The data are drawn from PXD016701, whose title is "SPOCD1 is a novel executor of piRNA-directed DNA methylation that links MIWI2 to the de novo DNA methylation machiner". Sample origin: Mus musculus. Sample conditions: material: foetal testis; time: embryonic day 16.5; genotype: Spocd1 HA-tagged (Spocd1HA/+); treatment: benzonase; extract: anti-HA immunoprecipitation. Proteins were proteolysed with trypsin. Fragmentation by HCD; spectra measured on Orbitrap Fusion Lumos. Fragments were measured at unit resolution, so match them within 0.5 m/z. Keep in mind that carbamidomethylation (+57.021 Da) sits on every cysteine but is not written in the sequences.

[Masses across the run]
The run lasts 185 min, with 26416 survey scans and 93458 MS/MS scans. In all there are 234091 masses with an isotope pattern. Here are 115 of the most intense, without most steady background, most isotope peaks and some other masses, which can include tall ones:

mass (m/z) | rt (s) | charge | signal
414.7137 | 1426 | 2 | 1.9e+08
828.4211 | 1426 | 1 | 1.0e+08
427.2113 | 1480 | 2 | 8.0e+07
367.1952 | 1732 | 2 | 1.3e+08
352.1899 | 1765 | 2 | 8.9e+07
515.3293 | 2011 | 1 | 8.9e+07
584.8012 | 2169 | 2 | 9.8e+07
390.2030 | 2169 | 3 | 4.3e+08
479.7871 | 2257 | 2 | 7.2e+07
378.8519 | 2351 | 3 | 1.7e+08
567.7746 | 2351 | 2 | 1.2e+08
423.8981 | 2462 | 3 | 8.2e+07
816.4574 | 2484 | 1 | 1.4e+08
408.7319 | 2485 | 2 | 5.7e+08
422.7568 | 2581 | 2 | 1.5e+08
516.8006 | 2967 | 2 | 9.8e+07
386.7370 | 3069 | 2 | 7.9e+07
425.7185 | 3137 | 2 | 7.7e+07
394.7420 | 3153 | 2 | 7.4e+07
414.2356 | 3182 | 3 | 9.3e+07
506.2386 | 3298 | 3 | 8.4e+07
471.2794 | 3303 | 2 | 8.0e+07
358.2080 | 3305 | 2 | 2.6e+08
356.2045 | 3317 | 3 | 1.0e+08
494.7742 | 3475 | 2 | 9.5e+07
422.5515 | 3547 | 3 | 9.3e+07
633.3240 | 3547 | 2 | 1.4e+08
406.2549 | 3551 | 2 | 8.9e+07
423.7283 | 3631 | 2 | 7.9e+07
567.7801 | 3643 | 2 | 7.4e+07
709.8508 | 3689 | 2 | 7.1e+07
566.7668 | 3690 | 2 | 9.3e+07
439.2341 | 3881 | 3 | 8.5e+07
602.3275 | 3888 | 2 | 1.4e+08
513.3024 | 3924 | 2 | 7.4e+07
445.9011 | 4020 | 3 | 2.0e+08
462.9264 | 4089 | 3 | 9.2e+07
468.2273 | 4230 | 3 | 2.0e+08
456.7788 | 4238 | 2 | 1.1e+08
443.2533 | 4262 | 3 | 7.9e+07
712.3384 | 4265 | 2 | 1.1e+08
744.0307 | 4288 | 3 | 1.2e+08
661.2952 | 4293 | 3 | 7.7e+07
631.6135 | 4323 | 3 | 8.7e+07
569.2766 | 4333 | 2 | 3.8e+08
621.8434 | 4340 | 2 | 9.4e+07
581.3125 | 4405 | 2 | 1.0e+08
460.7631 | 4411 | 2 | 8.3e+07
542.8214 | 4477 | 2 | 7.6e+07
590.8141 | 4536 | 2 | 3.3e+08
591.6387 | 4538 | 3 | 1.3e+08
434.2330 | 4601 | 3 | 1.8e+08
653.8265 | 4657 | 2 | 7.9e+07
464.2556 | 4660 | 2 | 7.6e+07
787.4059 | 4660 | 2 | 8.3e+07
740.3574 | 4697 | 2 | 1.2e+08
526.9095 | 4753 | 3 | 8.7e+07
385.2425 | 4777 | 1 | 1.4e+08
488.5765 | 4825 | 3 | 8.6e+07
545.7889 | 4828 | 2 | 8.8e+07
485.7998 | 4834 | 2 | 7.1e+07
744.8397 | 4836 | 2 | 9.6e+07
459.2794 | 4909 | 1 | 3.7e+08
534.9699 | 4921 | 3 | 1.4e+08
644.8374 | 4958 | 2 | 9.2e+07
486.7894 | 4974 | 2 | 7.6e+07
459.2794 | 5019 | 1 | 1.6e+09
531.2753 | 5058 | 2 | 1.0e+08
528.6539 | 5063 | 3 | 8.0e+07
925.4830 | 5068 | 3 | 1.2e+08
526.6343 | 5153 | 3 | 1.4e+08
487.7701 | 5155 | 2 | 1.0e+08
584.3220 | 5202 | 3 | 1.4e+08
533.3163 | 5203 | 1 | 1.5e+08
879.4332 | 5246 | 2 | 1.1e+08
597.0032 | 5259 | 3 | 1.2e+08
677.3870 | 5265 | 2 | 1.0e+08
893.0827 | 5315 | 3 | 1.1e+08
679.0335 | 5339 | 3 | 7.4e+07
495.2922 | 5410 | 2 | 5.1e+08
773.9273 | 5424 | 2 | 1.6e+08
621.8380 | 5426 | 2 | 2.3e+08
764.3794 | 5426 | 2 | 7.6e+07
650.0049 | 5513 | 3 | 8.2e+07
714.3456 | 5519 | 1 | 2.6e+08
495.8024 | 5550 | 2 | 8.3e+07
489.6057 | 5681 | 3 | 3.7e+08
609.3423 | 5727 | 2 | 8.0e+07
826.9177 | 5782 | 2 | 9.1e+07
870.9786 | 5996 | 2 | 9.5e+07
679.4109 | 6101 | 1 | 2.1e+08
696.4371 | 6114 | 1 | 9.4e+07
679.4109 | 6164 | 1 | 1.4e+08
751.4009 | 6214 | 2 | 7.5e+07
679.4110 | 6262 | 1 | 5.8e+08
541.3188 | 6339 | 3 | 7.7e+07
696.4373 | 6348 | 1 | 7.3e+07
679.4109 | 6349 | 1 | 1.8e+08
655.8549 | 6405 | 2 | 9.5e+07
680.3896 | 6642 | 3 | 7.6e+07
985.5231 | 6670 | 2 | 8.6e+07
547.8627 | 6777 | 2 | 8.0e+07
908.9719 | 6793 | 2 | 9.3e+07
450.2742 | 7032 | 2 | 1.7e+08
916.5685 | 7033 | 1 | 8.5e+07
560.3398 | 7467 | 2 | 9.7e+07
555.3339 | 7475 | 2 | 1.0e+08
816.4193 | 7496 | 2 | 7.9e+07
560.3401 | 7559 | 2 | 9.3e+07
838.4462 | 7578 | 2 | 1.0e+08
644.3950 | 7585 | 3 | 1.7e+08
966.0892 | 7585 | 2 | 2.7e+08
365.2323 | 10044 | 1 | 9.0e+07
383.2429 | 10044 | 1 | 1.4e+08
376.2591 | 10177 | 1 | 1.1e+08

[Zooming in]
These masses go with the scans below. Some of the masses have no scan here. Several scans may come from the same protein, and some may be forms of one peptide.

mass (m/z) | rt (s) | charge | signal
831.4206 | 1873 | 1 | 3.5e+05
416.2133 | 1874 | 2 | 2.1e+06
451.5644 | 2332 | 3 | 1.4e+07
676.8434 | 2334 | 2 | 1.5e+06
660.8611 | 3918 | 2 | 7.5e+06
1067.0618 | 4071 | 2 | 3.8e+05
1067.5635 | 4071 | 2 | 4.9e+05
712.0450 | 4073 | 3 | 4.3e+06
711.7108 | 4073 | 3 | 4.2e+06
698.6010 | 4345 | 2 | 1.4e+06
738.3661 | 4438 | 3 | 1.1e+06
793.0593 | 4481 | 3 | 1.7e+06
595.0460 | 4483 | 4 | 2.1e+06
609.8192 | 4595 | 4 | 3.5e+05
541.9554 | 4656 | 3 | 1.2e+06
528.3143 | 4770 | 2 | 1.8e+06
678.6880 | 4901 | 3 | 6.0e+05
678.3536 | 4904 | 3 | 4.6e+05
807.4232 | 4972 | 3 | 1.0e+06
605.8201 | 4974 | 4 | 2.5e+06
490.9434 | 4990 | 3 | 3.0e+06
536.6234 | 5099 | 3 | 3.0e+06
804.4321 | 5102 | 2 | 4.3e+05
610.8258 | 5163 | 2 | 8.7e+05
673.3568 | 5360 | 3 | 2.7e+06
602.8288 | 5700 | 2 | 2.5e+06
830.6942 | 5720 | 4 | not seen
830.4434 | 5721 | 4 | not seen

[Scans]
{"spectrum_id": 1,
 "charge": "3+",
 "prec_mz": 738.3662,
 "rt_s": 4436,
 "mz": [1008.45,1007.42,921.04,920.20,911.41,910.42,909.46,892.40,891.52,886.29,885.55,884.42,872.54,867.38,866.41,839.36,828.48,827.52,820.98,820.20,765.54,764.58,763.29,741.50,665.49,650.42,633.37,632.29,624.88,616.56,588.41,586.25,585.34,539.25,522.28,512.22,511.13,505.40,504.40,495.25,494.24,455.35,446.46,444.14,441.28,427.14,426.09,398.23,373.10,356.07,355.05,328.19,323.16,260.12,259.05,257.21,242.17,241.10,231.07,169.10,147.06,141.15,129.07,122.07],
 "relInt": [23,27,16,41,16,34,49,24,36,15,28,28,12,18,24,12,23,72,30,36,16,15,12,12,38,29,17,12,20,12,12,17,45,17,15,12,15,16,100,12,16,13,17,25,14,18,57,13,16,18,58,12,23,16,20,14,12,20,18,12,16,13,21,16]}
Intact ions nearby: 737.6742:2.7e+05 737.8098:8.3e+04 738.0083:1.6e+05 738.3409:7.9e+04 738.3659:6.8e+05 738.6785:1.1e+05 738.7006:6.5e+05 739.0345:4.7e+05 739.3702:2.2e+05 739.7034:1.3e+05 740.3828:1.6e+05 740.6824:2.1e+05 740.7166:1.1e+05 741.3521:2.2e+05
Putative IDs: {"EENAIQKAPGPAPASS(ph)PEVLK": "80%", "EENAIQKAPGPAPAS(ph)SPEVLK": "15%"}
From: SPOC domain-containing protein 1 (Spocd1, B1ASB6)
Peak identities (best match): 129.07 y(1)-H2O | 147.06 y(1) | 231.07 a(2) | 241.10 b(2)-H2O | 259.05 b(2) | 355.05 b(3)-H2O | 373.10 b(3) | 426.09 b(4)-H2O | 444.14 b(4) | 504.40 y(9)²⁺ | 539.25 b(5)-H2O or y(11)-H3PO4²⁺ | 585.34 y(5) | 586.25 y(5) 13C | 588.41 y(11)²⁺ | 616.56 y(13)-H3PO4²⁺ or y(12)²⁺ | 665.49 y(13)²⁺ | 839.36 y(7) | 866.41 b(8)-H2O | 884.42 b(8) | 885.55 y(17)²⁺ | 909.46 y(9)-H3PO4 | 910.42 y(8) | 911.41 y(8) 13C | 1007.42 y(9)

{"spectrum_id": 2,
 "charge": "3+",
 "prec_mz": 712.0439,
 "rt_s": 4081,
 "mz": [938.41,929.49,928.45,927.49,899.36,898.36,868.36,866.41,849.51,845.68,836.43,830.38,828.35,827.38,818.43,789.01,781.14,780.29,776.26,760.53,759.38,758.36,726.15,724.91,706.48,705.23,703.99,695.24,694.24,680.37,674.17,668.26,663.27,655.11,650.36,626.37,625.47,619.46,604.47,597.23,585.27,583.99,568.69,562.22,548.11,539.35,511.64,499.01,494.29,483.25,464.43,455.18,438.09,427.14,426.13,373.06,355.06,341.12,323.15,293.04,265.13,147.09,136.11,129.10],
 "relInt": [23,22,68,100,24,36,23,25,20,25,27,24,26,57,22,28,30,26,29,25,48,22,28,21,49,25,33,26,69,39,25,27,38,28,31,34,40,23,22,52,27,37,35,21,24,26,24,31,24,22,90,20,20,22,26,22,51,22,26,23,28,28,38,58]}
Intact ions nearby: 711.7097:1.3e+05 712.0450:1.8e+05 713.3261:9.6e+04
Putative IDs: {"EENAIQKAPGPAPASSPEVLK at M+1": "99%"}
From: SPOC domain-containing protein 1 (Spocd1, B1ASB6)
Peak identities: 129.10 y(1)-H2O | 147.09 y(1) | 373.06 b(3) | 426.13 b(4)-H2O | 464.43 y(9)²⁺ | 539.35 y(11)-H2O²⁺ or b(5)-H2O | 568.69 b(11)²⁺ | 585.27 y(5) | 625.47 y(13)²⁺ | 668.26 b(6)-NH3 | 724.91 y(15)²⁺ | 759.38 y(7) | 760.53 y(7) 13C | 789.01 y(16)²⁺ | 830.38 y(8) | 845.68 y(17)²⁺ | 866.41 b(8)-H2O | 927.49 y(9) | 928.45 y(9) 13C | 938.41 y(19)²⁺

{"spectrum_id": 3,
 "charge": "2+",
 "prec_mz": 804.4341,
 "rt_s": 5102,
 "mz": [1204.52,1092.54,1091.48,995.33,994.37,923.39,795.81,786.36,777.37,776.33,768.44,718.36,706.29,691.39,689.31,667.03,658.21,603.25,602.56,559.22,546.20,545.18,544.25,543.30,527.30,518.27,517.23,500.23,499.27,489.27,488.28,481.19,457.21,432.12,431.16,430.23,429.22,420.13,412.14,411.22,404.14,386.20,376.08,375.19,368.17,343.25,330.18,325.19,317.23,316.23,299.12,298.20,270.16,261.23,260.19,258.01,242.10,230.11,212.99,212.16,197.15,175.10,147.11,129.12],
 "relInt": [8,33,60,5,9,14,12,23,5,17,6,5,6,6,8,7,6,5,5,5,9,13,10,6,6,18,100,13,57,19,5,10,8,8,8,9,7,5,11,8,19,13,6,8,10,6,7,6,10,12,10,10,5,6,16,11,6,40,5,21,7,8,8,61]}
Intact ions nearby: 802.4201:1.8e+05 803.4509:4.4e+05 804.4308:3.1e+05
Putative IDs: {"SSTKLPAFSGVIMNR": "99%"}
From: SPOC domain-containing protein 1 (Spocd1, B1ASB6)
Peak identities: 147.11 a(2) | 258.01 b(3)-H2O | 386.20 b(4)-H2O | 404.14 b(4) | 420.13 y(3) | 489.27 a(5) | 499.27 b(5)-H2O | 517.23 b(5) | 518.27 b(5) 13C | 667.03 y(12)²⁺ | 689.31 y(6) | 776.33 y(7) | 777.37 y(7) 13C | 923.39 y(8) | 994.37 y(9) | 995.33 y(9) 13C | 1091.48 y(10) | 1092.54 y(10) 13C | 1204.52 y(11)

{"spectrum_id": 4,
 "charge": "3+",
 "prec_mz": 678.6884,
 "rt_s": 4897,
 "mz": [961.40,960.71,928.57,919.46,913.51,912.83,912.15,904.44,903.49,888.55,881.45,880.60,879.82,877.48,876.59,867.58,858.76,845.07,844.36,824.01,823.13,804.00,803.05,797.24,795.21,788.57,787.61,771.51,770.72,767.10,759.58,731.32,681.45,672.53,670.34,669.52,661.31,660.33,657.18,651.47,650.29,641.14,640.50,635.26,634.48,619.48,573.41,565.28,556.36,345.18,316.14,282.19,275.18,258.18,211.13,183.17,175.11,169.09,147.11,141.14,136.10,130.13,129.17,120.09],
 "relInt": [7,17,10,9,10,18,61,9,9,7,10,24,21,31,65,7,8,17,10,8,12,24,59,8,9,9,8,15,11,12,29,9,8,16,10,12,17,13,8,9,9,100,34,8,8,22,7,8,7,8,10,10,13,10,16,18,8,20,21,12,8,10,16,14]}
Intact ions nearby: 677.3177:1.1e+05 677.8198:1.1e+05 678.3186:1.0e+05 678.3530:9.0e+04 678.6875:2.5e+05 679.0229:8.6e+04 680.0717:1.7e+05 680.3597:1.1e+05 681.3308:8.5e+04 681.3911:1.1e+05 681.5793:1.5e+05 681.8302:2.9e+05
Putative IDs: {"LPAFSGVIM(ox)NREENAIQK at M+1": "99%"}
From: SPOC domain-containing protein 1 (Spocd1, B1ASB6)
Peak identities: 120.09 F immonium | 147.11 y(1) | 183.17 a(2) | 211.13 b(2) | 258.18 y(2)-NH3 | 275.18 y(2) | 282.19 b(3) | 641.14 y(17)³⁺ | 681.45 y(11)²⁺ | 731.32 b(13)²⁺ or y(12)²⁺ | 759.58 y(13)²⁺ | 803.05 y(14)²⁺ | 867.58 y(15)-H2O²⁺ | 876.59 y(15)²⁺ | 879.82 b(16)²⁺ | 912.15 y(16)²⁺ | 960.71 y(17)²⁺

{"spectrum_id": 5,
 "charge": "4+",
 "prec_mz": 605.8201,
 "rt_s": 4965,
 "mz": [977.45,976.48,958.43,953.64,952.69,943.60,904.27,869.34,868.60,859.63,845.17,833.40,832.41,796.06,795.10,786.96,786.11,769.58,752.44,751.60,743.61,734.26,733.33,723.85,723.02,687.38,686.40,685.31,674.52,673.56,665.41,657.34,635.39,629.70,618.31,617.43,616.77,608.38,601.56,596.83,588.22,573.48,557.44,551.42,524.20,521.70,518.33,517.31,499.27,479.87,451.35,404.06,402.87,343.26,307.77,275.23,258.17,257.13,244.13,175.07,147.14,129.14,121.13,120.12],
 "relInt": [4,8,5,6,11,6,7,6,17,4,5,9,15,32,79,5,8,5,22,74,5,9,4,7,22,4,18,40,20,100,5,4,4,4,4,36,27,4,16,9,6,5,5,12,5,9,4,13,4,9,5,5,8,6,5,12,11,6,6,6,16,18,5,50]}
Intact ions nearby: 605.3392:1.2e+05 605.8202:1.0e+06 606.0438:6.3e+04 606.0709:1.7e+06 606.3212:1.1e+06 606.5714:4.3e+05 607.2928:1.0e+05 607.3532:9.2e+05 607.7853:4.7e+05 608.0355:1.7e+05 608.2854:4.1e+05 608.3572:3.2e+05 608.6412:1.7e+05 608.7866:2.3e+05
Putative IDs: {"SSTKLPAFSGVIMNREENAIQK": "99%"}
From: SPOC domain-containing protein 1 (Spocd1, B1ASB6)
Peak identities: 120.12 F immonium | 129.14 y(1)-H2O | 147.14 y(1) | 175.07 b(2) | 257.13 y(2)-H2O | 258.17 y(2)-NH3 or b(3)-H2O | 275.23 y(2) | 307.77 b(6)²⁺ | 499.27 b(5)-H2O | 517.31 b(5) | 518.33 b(5) 13C | 551.42 y(9)²⁺ | 601.56 precursor-H2O⁴⁺ | 616.77 y(10)²⁺ or b(17)³⁺ | 673.56 y(11)²⁺ | 685.31 b(7) | 686.40 b(7) 13C | 723.02 y(12)²⁺ | 751.60 y(13)²⁺ | 786.11 y(14)-H2O²⁺ | 795.10 y(14)²⁺ | 832.41 b(8) | 833.40 b(8) 13C | 868.60 y(15)²⁺ | 952.69 y(17)²⁺ | 958.43 b(10)-H2O | 976.48 b(10) | 977.45 b(10) 13C

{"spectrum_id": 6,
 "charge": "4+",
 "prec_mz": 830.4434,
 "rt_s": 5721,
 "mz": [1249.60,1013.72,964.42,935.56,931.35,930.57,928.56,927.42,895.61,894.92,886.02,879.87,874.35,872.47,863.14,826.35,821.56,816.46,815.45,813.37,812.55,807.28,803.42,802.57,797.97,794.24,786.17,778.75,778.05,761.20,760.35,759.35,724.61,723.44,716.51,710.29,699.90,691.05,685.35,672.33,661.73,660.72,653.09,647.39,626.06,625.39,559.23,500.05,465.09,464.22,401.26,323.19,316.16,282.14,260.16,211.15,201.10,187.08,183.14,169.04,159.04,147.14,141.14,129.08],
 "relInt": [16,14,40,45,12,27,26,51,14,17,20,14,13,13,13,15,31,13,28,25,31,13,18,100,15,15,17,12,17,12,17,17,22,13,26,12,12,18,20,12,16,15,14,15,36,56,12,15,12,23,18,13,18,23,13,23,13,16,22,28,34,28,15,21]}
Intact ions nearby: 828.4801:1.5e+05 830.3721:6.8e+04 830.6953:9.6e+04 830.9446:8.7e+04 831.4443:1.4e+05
Putative IDs: {"LPAFSGVIMNREENAIQKAPGPAPASSPEVLK": "90%"}
From: SPOC domain-containing protein 1 (Spocd1, B1ASB6)
Peak identities: 129.08 y(1)-H2O | 147.14 y(1) | 183.14 a(2) | 211.15 b(2) | 260.16 y(2) | 282.14 b(3) | 401.26 a(4) | 464.22 y(9)²⁺ | 500.05 y(10)²⁺ | 625.39 y(13)²⁺ | 626.06 y(19)³⁺ | 672.33 y(6) or b(7) | 759.35 y(7) | 815.45 b(15)²⁺ | 863.14 b(16)-H2O²⁺ | 927.42 y(9) | 928.56 y(9) 13C | 935.56 y(27)³⁺ or b(17)²⁺ | 964.42 y(28)³⁺ | 1249.60 y(13)

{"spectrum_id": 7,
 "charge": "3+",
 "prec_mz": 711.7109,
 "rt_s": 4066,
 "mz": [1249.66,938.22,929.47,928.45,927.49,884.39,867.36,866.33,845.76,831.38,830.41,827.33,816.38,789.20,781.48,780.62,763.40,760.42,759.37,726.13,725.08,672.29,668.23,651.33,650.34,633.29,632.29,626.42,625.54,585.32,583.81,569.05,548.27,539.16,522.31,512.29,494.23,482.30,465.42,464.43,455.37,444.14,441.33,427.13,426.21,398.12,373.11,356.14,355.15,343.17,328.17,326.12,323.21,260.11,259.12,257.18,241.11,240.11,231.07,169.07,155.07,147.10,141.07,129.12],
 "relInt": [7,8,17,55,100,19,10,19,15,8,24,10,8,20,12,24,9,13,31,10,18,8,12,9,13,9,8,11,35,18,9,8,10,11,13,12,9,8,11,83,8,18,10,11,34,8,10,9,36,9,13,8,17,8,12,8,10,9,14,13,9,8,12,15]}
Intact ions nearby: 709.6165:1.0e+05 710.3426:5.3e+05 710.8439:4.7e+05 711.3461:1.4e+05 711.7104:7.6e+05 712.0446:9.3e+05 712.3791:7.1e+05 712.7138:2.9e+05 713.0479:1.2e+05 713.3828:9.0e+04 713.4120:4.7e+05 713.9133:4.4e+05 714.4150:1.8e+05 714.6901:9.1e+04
Against scan 6, the neutral mass is about 1185.63 Da lighter. The peaks in common include scan 6's y(1), y(2), y(7), y(9), y(9)²⁺, y(13) and y(13)²⁺.
Putative IDs: {"EENAIQKAPGPAPASSPEVLK": "99%"}
From: SPOC domain-containing protein 1 (Spocd1, B1ASB6)
Peak identities: 129.12 y(1)-H2O | 147.10 y(1) | 231.07 a(2) | 241.11 b(2)-H2O | 259.12 b(2) | 260.11 y(2) | 355.15 b(3)-H2O | 356.14 b(3)-H2O 13C | 373.11 b(3) | 426.21 b(4)-H2O | 444.14 b(4) | 464.43 y(9)²⁺ | 482.30 b(9)-H2O²⁺ | 539.16 b(5)-H2O | 548.27 y(11)²⁺ | 585.32 y(5) | 625.54 y(13)²⁺ | 668.23 b(6)-NH3 | 672.29 y(6) | 725.08 y(15)²⁺ | 759.37 y(7) | 760.42 y(7) 13C | 789.20 y(16)²⁺ | 830.41 y(8) | 831.38 y(8) 13C | 845.76 y(17)²⁺ | 866.33 b(8)-H2O | 884.39 b(8) | 927.49 y(9) | 928.45 y(9) 13C | 938.22 y(19)²⁺ | 1249.66 y(13)

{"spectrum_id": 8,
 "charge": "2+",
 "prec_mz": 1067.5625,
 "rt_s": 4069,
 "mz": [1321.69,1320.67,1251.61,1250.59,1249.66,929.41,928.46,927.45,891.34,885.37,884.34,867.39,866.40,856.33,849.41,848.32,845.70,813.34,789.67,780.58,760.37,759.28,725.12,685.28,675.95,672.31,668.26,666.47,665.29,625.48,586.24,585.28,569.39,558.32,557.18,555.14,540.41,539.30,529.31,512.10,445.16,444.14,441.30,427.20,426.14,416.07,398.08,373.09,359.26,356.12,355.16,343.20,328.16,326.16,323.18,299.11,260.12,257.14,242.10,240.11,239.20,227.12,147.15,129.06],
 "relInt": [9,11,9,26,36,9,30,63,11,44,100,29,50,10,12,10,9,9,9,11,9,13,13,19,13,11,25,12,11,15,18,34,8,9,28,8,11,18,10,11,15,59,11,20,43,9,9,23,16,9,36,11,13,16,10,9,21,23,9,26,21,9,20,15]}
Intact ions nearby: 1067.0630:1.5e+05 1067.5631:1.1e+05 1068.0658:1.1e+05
Putative IDs: {"EENAIQKAPGPAPASSPEVLK at M+1": "99%"}
From: SPOC domain-containing protein 1 (Spocd1, B1ASB6)
Peak identities: 129.06 y(1)-H2O | 147.15 y(1) | 242.10 y(2)-H2O | 260.12 y(2) | 355.16 b(3)-H2O | 359.26 y(3) | 373.09 b(3) | 416.07 a(4) | 426.14 b(4)-H2O | 444.14 b(4) | 445.16 b(4) 13C | 529.31 a(5) | 539.30 b(5)-H2O or y(11)-H2O²⁺ | 557.18 b(5) | 558.32 b(5) 13C | 585.28 y(5) | 625.48 y(13)²⁺ | 668.26 b(6)-NH3 | 672.31 y(6) | 685.28 b(6) | 725.12 y(15)²⁺ | 759.28 y(7) | 813.34 b(7) | 845.70 y(17)²⁺ | 856.33 a(8) | 866.40 b(8)-H2O | 884.34 b(8) | 885.37 b(8) 13C | 927.45 y(9) | 928.46 y(9) 13C | 1249.66 y(13) | 1250.59 y(13) 13C | 1320.67 y(14) | 1321.69 y(14) 13C

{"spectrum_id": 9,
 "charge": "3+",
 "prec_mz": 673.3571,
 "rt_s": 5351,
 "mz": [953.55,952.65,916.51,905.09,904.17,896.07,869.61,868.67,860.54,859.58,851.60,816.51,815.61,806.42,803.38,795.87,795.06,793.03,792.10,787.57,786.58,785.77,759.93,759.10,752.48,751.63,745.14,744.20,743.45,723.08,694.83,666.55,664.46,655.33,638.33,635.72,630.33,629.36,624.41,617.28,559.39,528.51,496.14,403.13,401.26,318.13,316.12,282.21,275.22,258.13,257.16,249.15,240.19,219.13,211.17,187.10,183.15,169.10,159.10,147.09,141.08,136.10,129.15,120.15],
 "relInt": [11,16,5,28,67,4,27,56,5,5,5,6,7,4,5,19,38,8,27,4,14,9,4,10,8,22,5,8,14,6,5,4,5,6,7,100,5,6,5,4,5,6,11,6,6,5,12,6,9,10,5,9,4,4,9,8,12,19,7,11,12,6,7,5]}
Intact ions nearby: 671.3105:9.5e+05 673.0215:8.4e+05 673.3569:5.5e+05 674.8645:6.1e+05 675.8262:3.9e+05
Putative IDs: {"LPAFSGVIMNREENAIQK at M+1": "99%"}
From: SPOC domain-containing protein 1 (Spocd1, B1ASB6)
Peak identities: 120.15 F immonium | 147.09 y(1) | 183.15 a(2) | 211.17 b(2) | 257.16 y(2)-H2O | 258.13 y(2)-NH3 | 275.22 y(2) | 282.21 b(3) | 635.72 y(17)³⁺ | 751.63 y(13)²⁺ | 795.06 y(14)²⁺ | 815.61 b(15)²⁺ | 868.67 y(15)²⁺ | 904.17 y(16)²⁺ | 916.51 b(9) | 952.65 y(17)²⁺

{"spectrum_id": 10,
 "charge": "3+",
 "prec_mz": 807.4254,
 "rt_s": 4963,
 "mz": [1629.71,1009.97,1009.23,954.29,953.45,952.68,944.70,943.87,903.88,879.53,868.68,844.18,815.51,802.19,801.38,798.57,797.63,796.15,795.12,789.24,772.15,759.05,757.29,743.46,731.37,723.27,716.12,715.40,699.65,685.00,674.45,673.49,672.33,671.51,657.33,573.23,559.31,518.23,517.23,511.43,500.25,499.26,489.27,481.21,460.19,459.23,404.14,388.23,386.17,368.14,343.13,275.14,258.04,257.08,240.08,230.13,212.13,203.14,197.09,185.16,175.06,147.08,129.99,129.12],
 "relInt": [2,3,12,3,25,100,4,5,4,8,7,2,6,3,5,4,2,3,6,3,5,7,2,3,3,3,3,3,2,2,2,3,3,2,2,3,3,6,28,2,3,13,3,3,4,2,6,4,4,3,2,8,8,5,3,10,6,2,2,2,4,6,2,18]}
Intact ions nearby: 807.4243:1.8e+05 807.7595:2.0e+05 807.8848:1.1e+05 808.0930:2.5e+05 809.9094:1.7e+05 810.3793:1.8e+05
The same neutral mass as scan 5, in a different charge state and at about the same time. The peaks in common include that scan's b(2), b(5), y(2), y(11)²⁺, y(15)²⁺ and y(17)²⁺.
Putative IDs: {"SSTKLPAFSGVIMNREENAIQK": "99%"}
From: SPOC domain-containing protein 1 (Spocd1, B1ASB6)
Peak identities: 129.12 y(1)-H2O | 175.06 b(2) | 230.13 y(4)²⁺ | 257.08 y(2)-H2O | 258.04 b(3)-H2O or y(2)-NH3 | 275.14 y(2) | 386.17 b(4)-H2O | 388.23 y(3) | 404.14 b(4) | 459.23 y(4) | 460.19 b(9)²⁺ | 499.26 b(5)-H2O | 517.23 b(5) | 518.23 b(5) 13C | 573.23 y(5) | 673.49 y(11)²⁺ | 868.68 y(15)²⁺ | 903.88 y(16)²⁺ | 952.68 y(17)²⁺ | 1009.23 y(18)²⁺

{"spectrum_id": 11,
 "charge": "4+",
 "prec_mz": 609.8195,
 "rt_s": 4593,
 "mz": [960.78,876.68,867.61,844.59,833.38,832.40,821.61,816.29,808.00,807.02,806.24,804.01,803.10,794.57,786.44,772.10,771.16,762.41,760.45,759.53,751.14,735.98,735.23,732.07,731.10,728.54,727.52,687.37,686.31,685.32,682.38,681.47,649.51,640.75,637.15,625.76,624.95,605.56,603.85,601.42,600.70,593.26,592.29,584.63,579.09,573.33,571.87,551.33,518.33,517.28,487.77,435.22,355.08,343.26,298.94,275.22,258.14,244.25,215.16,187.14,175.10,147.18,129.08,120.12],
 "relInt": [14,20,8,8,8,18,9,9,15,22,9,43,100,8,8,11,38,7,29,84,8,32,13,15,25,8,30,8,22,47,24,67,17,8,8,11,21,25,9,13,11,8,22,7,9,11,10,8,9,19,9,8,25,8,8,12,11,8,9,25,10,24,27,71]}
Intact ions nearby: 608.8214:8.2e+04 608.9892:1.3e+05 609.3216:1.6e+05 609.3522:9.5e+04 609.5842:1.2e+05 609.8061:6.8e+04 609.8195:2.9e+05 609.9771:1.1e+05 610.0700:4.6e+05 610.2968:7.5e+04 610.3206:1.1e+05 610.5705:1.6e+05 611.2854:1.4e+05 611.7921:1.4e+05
Relative to scan 10, the neutral mass is about 15.99 Da heavier. Recurring here: scan 10's b(2), b(5), y(2) and y(5). Moved by the same mass, divided by the ion's charge: scan 10's y(11)²⁺ to 681.47, y(15)²⁺ to 876.68, y(17)²⁺ to 960.78.
Putative IDs: {"SSTKLPAFSGVIM(ox)NREENAIQK": "99%"}
From: SPOC domain-containing protein 1 (Spocd1, B1ASB6)
Peak identities: 120.12 F immonium | 129.08 y(1)-H2O | 147.18 y(1) | 175.10 b(2) | 258.14 y(2)-NH3 or b(3)-H2O | 275.22 y(2) | 343.26 b(7)²⁺ | 487.77 y(12)³⁺ | 517.28 b(5) | 551.33 y(9)²⁺ | 573.33 y(5) | 584.63 y(15)³⁺ | 605.56 precursor-H2O⁴⁺ | 624.95 y(10)²⁺ | 681.47 y(11)²⁺ | 685.32 b(7) | 686.31 b(7) 13C | 731.10 y(12)²⁺ | 759.53 y(13)²⁺ | 803.10 y(14)²⁺ | 832.40 b(8) | 833.38 b(8) 13C | 867.61 y(15)-H2O²⁺ | 876.68 y(15)²⁺ | 960.78 y(17)²⁺

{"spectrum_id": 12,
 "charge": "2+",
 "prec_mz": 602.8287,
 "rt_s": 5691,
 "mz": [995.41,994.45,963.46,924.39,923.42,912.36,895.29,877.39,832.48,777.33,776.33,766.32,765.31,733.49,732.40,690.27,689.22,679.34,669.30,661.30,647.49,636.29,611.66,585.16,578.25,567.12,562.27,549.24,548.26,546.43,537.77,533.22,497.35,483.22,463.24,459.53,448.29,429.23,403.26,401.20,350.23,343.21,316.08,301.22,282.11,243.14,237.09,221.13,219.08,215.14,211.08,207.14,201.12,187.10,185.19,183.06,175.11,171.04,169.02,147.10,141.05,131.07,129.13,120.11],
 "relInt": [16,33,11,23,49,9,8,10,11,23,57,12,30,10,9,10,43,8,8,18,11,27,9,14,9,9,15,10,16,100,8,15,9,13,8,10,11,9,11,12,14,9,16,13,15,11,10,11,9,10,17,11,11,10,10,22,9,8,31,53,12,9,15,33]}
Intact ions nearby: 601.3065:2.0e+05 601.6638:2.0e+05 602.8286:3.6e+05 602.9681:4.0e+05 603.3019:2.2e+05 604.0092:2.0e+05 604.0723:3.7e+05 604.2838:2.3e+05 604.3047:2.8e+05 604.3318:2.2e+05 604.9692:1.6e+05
Compared with scan 3, the neutral mass is about 403.21 Da lighter. Shared peaks include scan 3's y(6), y(7), y(8) and y(9).
Putative IDs: {"LPAFSGVIMNR": "99%"}
From: SPOC domain-containing protein 1 (Spocd1, B1ASB6)
Peak identities: 120.11 F immonium | 175.11 y(1) | 183.06 a(2) | 211.08 b(2) | 282.11 b(3) | 401.20 a(4) | 429.23 b(4) | 533.22 y(4) | 546.43 y(10)²⁺ | 689.22 y(6) | 690.27 y(6) 13C | 776.33 y(7) | 777.33 y(7) 13C | 923.42 y(8) | 924.39 y(8) 13C | 994.45 y(9) | 995.41 y(9) 13C

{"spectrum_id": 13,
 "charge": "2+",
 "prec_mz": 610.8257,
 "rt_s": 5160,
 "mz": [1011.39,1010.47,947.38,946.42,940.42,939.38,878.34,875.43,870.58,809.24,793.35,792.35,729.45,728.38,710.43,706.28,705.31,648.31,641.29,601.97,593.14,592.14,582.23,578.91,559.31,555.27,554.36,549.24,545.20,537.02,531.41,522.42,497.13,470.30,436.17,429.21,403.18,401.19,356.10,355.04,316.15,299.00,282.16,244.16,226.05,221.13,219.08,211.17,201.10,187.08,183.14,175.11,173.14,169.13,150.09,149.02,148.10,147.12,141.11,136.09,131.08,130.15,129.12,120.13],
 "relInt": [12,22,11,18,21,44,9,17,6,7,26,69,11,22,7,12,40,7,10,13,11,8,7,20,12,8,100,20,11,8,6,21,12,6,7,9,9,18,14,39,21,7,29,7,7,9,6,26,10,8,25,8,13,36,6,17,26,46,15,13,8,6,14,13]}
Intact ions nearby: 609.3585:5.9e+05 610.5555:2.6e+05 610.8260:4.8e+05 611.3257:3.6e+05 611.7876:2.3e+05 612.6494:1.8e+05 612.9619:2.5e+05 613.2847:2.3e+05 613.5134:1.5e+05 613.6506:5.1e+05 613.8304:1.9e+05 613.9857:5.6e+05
Relative to scan 12, the neutral mass is about 15.99 Da heavier. Recurring here: that scan's b(2), b(3), b(4) and y(1). Shifted by that mass: that scan's y(4) to 549.24, y(6) to 705.31, y(7) to 792.35, y(8) to 939.38, y(9) to 1010.47.
Putative IDs: {"LPAFSGVIM(ox)NR": "99%"}
From: SPOC domain-containing protein 1 (Spocd1, B1ASB6)
Peak identities: 120.13 F immonium | 175.11 y(1) | 183.14 a(2) | 211.17 b(2) | 282.16 b(3) | 401.19 a(4) | 429.21 b(4) | 436.17 y(3) | 470.30 y(8)²⁺ | 549.24 y(4) | 554.36 y(10)²⁺ | 601.97 precursor-H2O²⁺ | 648.31 y(5) | 705.31 y(6) | 706.28 y(6) 13C | 792.35 y(7) | 793.35 y(7) 13C | 939.38 y(8) | 940.42 y(8) 13C | 1010.47 y(9) | 1011.39 y(9) 13C

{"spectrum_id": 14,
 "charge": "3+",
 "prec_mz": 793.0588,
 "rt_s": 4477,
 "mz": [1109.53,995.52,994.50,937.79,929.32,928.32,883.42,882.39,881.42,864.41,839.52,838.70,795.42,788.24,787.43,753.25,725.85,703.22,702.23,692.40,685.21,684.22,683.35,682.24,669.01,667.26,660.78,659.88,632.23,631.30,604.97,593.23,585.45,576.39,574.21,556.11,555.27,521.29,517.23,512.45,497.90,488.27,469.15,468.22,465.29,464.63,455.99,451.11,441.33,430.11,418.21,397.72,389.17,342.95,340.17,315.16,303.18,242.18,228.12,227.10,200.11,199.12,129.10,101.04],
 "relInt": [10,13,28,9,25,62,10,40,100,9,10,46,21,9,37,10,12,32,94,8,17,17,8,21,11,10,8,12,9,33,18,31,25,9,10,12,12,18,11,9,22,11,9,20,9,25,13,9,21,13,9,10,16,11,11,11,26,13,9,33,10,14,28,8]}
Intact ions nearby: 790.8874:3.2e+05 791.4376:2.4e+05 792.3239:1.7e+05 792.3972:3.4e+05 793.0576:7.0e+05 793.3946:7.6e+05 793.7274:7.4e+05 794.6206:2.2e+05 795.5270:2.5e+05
Putative IDs: {"KADDGSQPELQVDISYNVDRK": "99%"}
From: SPOC domain-containing protein 1 (Spocd1, B1ASB6)
Peak identities: 101.04 a(1) or b(2)²⁺ | 129.10 y(1)-H2O | 303.18 y(2) | 315.16 b(3) | 397.72 y(6)²⁺ or y(10)-H2O³⁺ | 418.21 y(3) | 430.11 b(4) | 441.33 y(7)²⁺ | 464.63 b(9)²⁺ | 497.90 y(8)²⁺ | 517.23 y(4) | 521.29 b(10)²⁺ | 555.27 y(9)²⁺ | 574.21 b(6) | 576.39 b(11)-H2O²⁺ | 585.45 b(11)²⁺ | 604.97 y(10)²⁺ | 631.30 y(5) | 632.23 y(5) 13C | 669.01 y(11)²⁺ | 684.22 b(7)-H2O | 692.40 b(13)²⁺ | 702.23 b(7) | 703.22 b(7) 13C | 725.85 y(12)²⁺ | 838.70 y(14)²⁺ | 864.41 y(7)-NH3 | 881.42 y(7) | 882.39 y(7) 13C | 928.32 b(9) | 929.32 b(9) 13C | 994.50 y(8) | 995.52 y(8) 13C | 1109.53 y(9)

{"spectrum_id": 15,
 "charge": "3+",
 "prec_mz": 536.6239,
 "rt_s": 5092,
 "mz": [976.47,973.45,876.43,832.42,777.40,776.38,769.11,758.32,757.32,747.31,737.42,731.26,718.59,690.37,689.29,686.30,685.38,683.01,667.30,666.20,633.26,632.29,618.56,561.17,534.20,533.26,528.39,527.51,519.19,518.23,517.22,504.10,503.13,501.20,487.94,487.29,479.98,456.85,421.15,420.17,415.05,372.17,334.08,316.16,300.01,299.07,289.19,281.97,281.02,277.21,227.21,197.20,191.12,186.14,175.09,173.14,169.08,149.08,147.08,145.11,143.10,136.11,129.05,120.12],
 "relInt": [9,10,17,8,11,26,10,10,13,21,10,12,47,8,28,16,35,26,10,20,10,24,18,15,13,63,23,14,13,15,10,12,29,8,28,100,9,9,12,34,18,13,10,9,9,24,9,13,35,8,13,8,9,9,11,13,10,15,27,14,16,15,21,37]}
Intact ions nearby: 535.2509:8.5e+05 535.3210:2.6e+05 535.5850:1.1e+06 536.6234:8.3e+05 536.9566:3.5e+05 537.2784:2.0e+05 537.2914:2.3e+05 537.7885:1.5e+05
Same neutral mass as scan 3, in a different charge state and at about the same time. Shared peaks include scan 3's b(5), y(3), y(6) and y(7).
Putative IDs: {"SSTKLPAFSGVIMNR": "99%"}
From: SPOC domain-containing protein 1 (Spocd1, B1ASB6)
Peak identities: 120.12 F immonium | 145.11 y(2)²⁺ | 147.08 a(2) | 175.09 y(1) or b(2) | 289.19 y(2) | 420.17 y(3) | 421.15 y(3) 13C | 517.22 b(5) | 533.26 y(4) | 534.20 y(4) 13C | 632.29 y(5) | 633.26 y(5) 13C | 685.38 b(7) | 686.30 b(7) 13C | 689.29 y(6) | 690.37 y(6) 13C | 776.38 y(7) | 777.40 y(7) 13C | 832.42 b(8) | 976.47 b(10)

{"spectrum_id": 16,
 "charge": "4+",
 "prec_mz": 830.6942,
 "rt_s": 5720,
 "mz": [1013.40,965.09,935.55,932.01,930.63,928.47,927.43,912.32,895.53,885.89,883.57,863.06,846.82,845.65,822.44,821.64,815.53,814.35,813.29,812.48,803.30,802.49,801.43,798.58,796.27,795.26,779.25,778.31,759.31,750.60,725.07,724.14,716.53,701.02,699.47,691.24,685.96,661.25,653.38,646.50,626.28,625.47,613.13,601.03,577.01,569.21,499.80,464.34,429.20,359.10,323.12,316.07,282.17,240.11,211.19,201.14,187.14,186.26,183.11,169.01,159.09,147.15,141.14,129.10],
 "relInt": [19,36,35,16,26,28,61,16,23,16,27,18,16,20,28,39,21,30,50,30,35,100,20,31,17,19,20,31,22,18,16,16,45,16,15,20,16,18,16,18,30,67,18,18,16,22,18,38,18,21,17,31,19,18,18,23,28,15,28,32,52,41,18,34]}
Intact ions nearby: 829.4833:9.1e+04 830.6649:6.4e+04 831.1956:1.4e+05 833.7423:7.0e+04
Putative IDs: {"LPAFSGVIMNREENAIQKAPGPAPASSPEVLK at M+1": "98%"}
From: SPOC domain-containing protein 1 (Spocd1, B1ASB6)
Peak identities: 129.10 y(1)-H2O | 147.15 y(1) | 183.11 a(2) | 211.19 b(2) | 282.17 b(3) | 359.10 y(3) | 429.20 b(4) | 464.34 y(9)²⁺ | 499.80 y(10)²⁺ | 577.01 y(12)²⁺ | 625.47 y(13)²⁺ | 725.07 y(15)²⁺ | 759.31 y(7) | 845.65 y(17)²⁺ or y(24)³⁺ | 863.06 b(16)-H2O²⁺ | 912.32 b(27)³⁺ | 927.43 y(9) | 928.47 y(9) 13C | 1013.40 y(29)³⁺ or b(10)-NH3

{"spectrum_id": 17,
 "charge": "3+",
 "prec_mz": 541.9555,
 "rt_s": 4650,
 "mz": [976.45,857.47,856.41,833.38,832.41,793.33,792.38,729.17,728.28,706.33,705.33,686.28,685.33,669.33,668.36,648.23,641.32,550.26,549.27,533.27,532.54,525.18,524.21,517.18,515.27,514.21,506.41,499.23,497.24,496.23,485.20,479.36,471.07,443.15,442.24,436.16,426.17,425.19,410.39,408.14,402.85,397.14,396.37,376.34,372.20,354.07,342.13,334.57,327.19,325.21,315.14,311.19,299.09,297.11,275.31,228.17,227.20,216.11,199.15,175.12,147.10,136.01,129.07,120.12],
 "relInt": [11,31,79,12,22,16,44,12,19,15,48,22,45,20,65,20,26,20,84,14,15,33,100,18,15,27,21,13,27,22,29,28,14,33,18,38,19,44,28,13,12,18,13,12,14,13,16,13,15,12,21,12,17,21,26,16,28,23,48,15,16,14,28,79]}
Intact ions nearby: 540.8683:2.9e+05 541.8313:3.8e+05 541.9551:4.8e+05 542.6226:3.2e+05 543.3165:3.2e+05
Against scan 3, the neutral mass is about 15.99 Da heavier. Recurring here: scan 3's b(5). Moved by the same mass: that scan's y(3) to 436.16, y(6) to 705.33, y(7) to 792.38.
Putative IDs: {"SSTKLPAFSGVIM(ox)NR": "99%"}
From: SPOC domain-containing protein 1 (Spocd1, B1ASB6)
Peak identities: 120.12 F immonium | 147.10 a(2) | 175.12 y(1) | 275.31 y(4)²⁺ | 397.14 y(7)²⁺ | 436.16 y(3) | 499.23 b(5)-H2O | 517.18 b(5) | 549.27 y(4) | 550.26 y(4) 13C | 648.23 y(5) | 668.36 b(13)²⁺ | 685.33 b(7) | 686.28 b(7) 13C | 705.33 y(6) | 706.33 y(6) 13C | 792.38 y(7) | 793.33 y(7) 13C | 832.41 b(8) | 833.38 b(8) 13C | 976.45 b(10)

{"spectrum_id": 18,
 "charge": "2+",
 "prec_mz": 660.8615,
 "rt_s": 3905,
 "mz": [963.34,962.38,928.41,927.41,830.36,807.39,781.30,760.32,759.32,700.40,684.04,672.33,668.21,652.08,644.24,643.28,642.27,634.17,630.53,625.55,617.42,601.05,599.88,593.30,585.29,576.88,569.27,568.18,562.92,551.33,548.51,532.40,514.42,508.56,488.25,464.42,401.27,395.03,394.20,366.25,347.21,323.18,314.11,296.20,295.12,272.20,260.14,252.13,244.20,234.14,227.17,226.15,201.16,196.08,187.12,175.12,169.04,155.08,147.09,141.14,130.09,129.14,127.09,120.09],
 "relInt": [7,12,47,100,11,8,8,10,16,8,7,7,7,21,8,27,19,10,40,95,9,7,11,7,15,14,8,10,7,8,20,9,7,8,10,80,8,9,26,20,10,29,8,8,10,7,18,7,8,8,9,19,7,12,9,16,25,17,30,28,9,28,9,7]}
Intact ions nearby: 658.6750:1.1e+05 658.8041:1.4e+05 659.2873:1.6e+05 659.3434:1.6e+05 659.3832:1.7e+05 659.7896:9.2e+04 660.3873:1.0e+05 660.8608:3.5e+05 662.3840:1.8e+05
Against scan 7, this peptide measures about 812.40 Da lighter. The peaks in common include scan 7's y(5), y(6), y(7), y(8), y(9), y(9)²⁺, y(11)²⁺ and y(13)²⁺.
Putative IDs: {"APGPAPASSPEVLK": "99%"}
From: SPOC domain-containing protein 1 (Spocd1, B1ASB6)
Peak identities: 129.14 y(1)-H2O | 141.14 a(2) | 147.09 y(1) | 169.04 b(2) | 226.15 b(3) | 260.14 y(2) | 295.12 a(4) | 323.18 b(4) | 366.25 a(5) | 394.20 b(5) | 395.03 b(5) 13C | 464.42 y(9)²⁺ | 488.25 y(4) | 548.51 y(11)²⁺ | 576.88 y(12)²⁺ | 585.29 y(5) | 625.55 y(13)²⁺ | 652.08 precursor-H2O²⁺ | 672.33 y(6) | 759.32 y(7) | 760.32 y(7) 13C | 830.36 y(8) | 927.41 y(9) | 928.41 y(9) 13C | 962.38 b(11) | 963.34 b(11) 13C

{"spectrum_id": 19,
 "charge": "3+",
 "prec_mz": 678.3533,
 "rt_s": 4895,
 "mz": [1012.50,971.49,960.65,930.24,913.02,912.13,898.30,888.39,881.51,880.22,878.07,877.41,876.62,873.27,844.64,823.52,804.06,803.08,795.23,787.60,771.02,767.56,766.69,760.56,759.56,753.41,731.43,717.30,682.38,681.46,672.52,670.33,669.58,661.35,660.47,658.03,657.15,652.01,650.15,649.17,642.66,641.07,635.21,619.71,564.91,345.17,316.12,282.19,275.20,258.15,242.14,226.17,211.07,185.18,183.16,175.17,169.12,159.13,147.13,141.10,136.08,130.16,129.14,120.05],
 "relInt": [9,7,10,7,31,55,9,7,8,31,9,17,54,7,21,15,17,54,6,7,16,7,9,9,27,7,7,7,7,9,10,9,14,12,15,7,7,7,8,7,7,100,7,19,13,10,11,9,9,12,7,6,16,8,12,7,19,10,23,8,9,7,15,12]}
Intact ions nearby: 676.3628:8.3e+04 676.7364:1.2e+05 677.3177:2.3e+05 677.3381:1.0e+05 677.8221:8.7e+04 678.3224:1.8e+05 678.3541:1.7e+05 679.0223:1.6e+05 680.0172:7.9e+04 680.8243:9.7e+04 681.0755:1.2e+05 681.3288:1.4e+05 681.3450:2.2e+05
Relative to scan 11, this peptide measures about 403.21 Da lighter. Shared peaks include scan 11's y(1), y(2), y(11)²⁺, y(13)²⁺, y(14)²⁺, y(15)²⁺ and y(17)²⁺. Moved by the same mass: scan 11's b(7) to 282.19 (b(3) here).
Putative IDs: {"LPAFSGVIM(ox)NREENAIQK": "99%"}
From: SPOC domain-containing protein 1 (Spocd1, B1ASB6)
Peak identities: 120.05 F immonium | 129.14 y(1)-H2O | 147.13 y(1) | 183.16 a(2) | 211.07 b(2) | 258.15 y(2)-NH3 | 275.20 y(2) | 282.19 b(3) | 641.07 y(17)³⁺ | 681.46 y(11)²⁺ | 759.56 y(13)²⁺ | 803.08 y(14)²⁺ | 823.52 b(15)²⁺ | 876.62 y(15)²⁺ | 880.22 b(16)²⁺ | 912.13 y(16)²⁺ | 960.65 y(17)²⁺

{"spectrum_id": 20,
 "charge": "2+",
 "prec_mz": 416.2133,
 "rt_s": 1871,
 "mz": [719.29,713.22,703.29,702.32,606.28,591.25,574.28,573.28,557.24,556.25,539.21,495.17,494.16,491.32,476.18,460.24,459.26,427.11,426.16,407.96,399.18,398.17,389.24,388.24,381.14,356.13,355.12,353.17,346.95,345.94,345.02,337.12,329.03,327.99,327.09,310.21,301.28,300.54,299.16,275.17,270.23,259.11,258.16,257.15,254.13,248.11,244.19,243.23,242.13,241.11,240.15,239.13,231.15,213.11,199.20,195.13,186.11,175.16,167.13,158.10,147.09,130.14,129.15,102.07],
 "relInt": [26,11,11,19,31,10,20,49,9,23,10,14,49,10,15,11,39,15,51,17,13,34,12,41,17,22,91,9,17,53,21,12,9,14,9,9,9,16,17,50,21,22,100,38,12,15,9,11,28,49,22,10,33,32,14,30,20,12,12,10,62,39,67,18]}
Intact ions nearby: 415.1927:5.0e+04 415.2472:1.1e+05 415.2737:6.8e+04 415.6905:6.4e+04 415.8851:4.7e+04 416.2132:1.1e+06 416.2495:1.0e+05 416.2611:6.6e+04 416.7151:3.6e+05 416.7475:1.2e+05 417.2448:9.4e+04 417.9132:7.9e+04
Against scan 10, the neutral mass is about 1588.84 Da lighter. Recurring here: scan 10's y(2), y(3), y(4) and y(5).
Putative IDs: {"EENAIQK": "98%"}
From: SPOC domain-containing protein 1 (Spocd1, B1ASB6)
Peak identities: 102.07 a(1) | 147.09 y(1) | 231.15 a(2) | 241.11 b(2)-H2O | 257.15 y(2)-H2O | 259.11 b(2) | 275.17 y(2) | 355.12 b(3)-H2O | 388.24 y(3) | 389.24 y(3) 13C | 426.16 b(4)-H2O | 459.26 y(4) | 460.24 y(4) 13C | 539.21 b(5)-H2O | 556.25 y(5)-NH3 | 573.28 y(5) | 574.28 y(5) 13C | 702.32 y(6) | 703.29 y(6) 13C

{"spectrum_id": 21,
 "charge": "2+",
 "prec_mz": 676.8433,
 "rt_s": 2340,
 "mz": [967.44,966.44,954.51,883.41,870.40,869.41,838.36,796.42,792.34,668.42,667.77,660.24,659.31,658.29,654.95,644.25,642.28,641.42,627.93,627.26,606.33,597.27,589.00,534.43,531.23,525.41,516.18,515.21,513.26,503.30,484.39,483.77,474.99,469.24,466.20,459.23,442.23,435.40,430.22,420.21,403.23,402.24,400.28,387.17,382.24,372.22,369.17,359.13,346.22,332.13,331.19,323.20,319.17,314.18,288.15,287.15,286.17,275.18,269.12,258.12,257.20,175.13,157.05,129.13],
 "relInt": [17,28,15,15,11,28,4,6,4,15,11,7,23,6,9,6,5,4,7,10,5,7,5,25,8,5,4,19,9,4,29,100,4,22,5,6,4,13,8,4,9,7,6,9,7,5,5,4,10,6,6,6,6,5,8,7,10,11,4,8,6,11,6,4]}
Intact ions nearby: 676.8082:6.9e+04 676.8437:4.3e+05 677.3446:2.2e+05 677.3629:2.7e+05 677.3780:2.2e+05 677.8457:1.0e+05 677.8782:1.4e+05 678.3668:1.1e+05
Putative IDs: {"VGETPPKEPQDR": "99%"}
From: SPOC domain-containing protein 1 (Spocd1, B1ASB6)
Peak identities: 129.13 a(2) | 175.13 y(1) | 258.12 a(3) | 286.17 b(3) | 359.13 a(4) | 369.17 b(4)-H2O | 387.17 b(4) | 435.40 y(7)²⁺ | 466.20 b(5)-H2O | 483.77 y(8)²⁺ | 515.21 y(4) | 516.18 y(4) 13C | 534.43 y(9)²⁺ | 627.26 y(5)-NH3 or y(11)²⁺ | 644.25 y(5) | 667.77 precursor-H2O²⁺ | 838.36 b(8) | 869.41 y(7) | 870.40 y(7) 13C | 966.44 y(8) | 967.44 y(8) 13C

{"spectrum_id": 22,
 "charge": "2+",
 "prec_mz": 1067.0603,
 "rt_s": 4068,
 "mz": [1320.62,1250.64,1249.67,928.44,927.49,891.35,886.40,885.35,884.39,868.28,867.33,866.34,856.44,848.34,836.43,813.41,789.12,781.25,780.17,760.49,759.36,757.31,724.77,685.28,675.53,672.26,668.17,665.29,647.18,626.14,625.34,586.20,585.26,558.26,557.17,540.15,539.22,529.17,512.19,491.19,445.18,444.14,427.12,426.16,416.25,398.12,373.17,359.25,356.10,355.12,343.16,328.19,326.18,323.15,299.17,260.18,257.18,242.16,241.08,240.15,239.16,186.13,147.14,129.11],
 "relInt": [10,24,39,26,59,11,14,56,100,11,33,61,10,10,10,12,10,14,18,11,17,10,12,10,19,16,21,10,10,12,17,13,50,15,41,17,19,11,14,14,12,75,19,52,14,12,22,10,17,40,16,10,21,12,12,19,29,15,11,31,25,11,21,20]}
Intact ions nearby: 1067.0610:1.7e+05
The same neutral mass as scan 7, at another charge and at about the same time. Shared peaks include that scan's y(2), y(5), y(6), y(7), y(9), y(13), y(13)²⁺ and y(16)²⁺.
Putative IDs: {"EENAIQKAPGPAPASSPEVLK": "99%"}
From: SPOC domain-containing protein 1 (Spocd1, B1ASB6)
Peak identities: 129.11 y(1)-H2O | 147.14 y(1) | 242.16 y(2)-H2O | 260.18 y(2) | 355.12 b(3)-H2O | 359.25 y(3) | 373.17 b(3) | 416.25 a(4) | 426.16 b(4)-H2O | 444.14 b(4) | 445.18 b(4) 13C | 529.17 a(5) | 539.22 b(5)-H2O | 557.17 b(5) | 558.26 b(5) 13C | 585.26 y(5) | 586.20 y(5) 13C | 625.34 y(13)²⁺ | 668.17 b(6)-NH3 | 672.26 y(6) | 685.28 b(6) | 759.36 y(7) | 789.12 y(16)²⁺ | 813.41 b(7) | 856.44 a(8) | 866.34 b(8)-H2O | 867.33 b(8)-H2O 13C | 884.39 b(8) | 885.35 b(8) 13C | 927.49 y(9) | 928.44 y(9) 13C | 1249.67 y(13) | 1250.64 y(13) 13C | 1320.62 y(14)

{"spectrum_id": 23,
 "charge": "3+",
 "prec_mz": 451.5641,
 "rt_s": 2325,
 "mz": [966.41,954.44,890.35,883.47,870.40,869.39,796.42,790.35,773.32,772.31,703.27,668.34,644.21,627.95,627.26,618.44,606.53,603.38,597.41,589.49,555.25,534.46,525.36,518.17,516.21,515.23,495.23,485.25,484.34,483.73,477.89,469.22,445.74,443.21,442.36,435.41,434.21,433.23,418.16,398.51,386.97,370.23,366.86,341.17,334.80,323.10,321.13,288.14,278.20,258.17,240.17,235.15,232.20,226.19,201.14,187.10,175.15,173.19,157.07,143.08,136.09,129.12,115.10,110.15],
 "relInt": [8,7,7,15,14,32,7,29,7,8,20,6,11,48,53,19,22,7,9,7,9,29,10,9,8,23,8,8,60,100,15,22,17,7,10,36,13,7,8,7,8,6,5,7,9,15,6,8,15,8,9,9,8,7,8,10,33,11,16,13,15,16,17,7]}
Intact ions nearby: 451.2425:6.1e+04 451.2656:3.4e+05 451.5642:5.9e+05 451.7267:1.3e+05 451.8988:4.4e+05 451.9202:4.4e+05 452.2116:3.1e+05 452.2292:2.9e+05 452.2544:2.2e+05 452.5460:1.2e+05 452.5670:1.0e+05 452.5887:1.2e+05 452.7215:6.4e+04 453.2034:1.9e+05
The same neutral mass as scan 21, in a different charge state and at about the same time. Recurring here: scan 21's y(1), y(4), y(5), y(7), y(7)²⁺, y(8), y(8)²⁺ and y(9)²⁺.
Putative IDs: {"VGETPPKEPQDR": "99%"}
From: SPOC domain-containing protein 1 (Spocd1, B1ASB6)
Peak identities: 129.12 a(2) | 157.07 b(2) | 175.15 y(1) | 323.10 y(8)³⁺ or y(5)²⁺ | 386.97 y(6)²⁺ | 418.16 y(3) | 435.41 y(7)²⁺ | 445.74 precursor-H2O³⁺ | 483.73 y(8)²⁺ | 515.23 y(4) | 516.21 y(4) 13C | 525.36 y(9)-H2O²⁺ | 534.46 y(9)²⁺ | 618.44 y(11)-H2O²⁺ | 627.26 y(11)²⁺ | 644.21 y(5) | 772.31 y(6) | 869.39 y(7) | 870.40 y(7) 13C | 966.41 y(8)

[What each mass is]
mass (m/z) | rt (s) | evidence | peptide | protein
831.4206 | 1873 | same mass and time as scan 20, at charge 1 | EENAIQK | Spocd1
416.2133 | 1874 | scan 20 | EENAIQK | Spocd1
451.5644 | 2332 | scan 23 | VGETPPKEPQDR | Spocd1
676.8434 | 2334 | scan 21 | VGETPPKEPQDR | Spocd1
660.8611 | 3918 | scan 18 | APGPAPASSPEVLK | Spocd1
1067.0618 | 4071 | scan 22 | EENAIQKAPGPAPASSPEVLK | Spocd1
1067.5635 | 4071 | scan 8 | EENAIQKAPGPAPASSPEVLK at M+1 | Spocd1
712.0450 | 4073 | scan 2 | EENAIQKAPGPAPASSPEVLK at M+1 | Spocd1
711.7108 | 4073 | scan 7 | EENAIQKAPGPAPASSPEVLK | Spocd1
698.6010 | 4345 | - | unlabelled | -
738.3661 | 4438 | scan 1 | EENAIQKAPGPAPASS(ph)PEVLK (site uncertain) | Spocd1
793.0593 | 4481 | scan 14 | KADDGSQPELQVDISYNVDRK | Spocd1
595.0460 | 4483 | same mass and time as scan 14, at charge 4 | KADDGSQPELQVDISYNVDRK | Spocd1
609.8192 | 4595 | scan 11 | SSTKLPAFSGVIM(ox)NREENAIQK | Spocd1
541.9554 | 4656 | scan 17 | SSTKLPAFSGVIM(ox)NR | Spocd1
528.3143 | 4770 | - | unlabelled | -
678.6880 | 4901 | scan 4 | LPAFSGVIM(ox)NREENAIQK at M+1 | Spocd1
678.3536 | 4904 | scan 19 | LPAFSGVIM(ox)NREENAIQK | Spocd1
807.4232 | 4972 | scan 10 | SSTKLPAFSGVIMNREENAIQK | Spocd1
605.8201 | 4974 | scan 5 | SSTKLPAFSGVIMNREENAIQK | Spocd1
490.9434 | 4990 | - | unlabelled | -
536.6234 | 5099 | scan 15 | SSTKLPAFSGVIMNR | Spocd1
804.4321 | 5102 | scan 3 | SSTKLPAFSGVIMNR | Spocd1
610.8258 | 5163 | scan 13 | LPAFSGVIM(ox)NR | Spocd1
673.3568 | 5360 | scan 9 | LPAFSGVIMNREENAIQK at M+1 | Spocd1
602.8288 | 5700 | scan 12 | LPAFSGVIMNR | Spocd1
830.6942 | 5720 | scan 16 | LPAFSGVIMNREENAIQKAPGPAPASSPEVLK at M+1 | Spocd1
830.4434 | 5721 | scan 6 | LPAFSGVIMNREENAIQKAPGPAPASSPEVLK | Spocd1

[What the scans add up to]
- Scans 1, 2, 3, 4, 5, 6, 7, 8, 9, 10, 11, 12, 13, 14, 15, 16, 17, 18, 19, 20, 21, 22 and 23: 10 peptides of SPOC domain-containing protein 1 (Spocd1, B1ASB6). These scans cover residues 603-671 of its 1015 residues.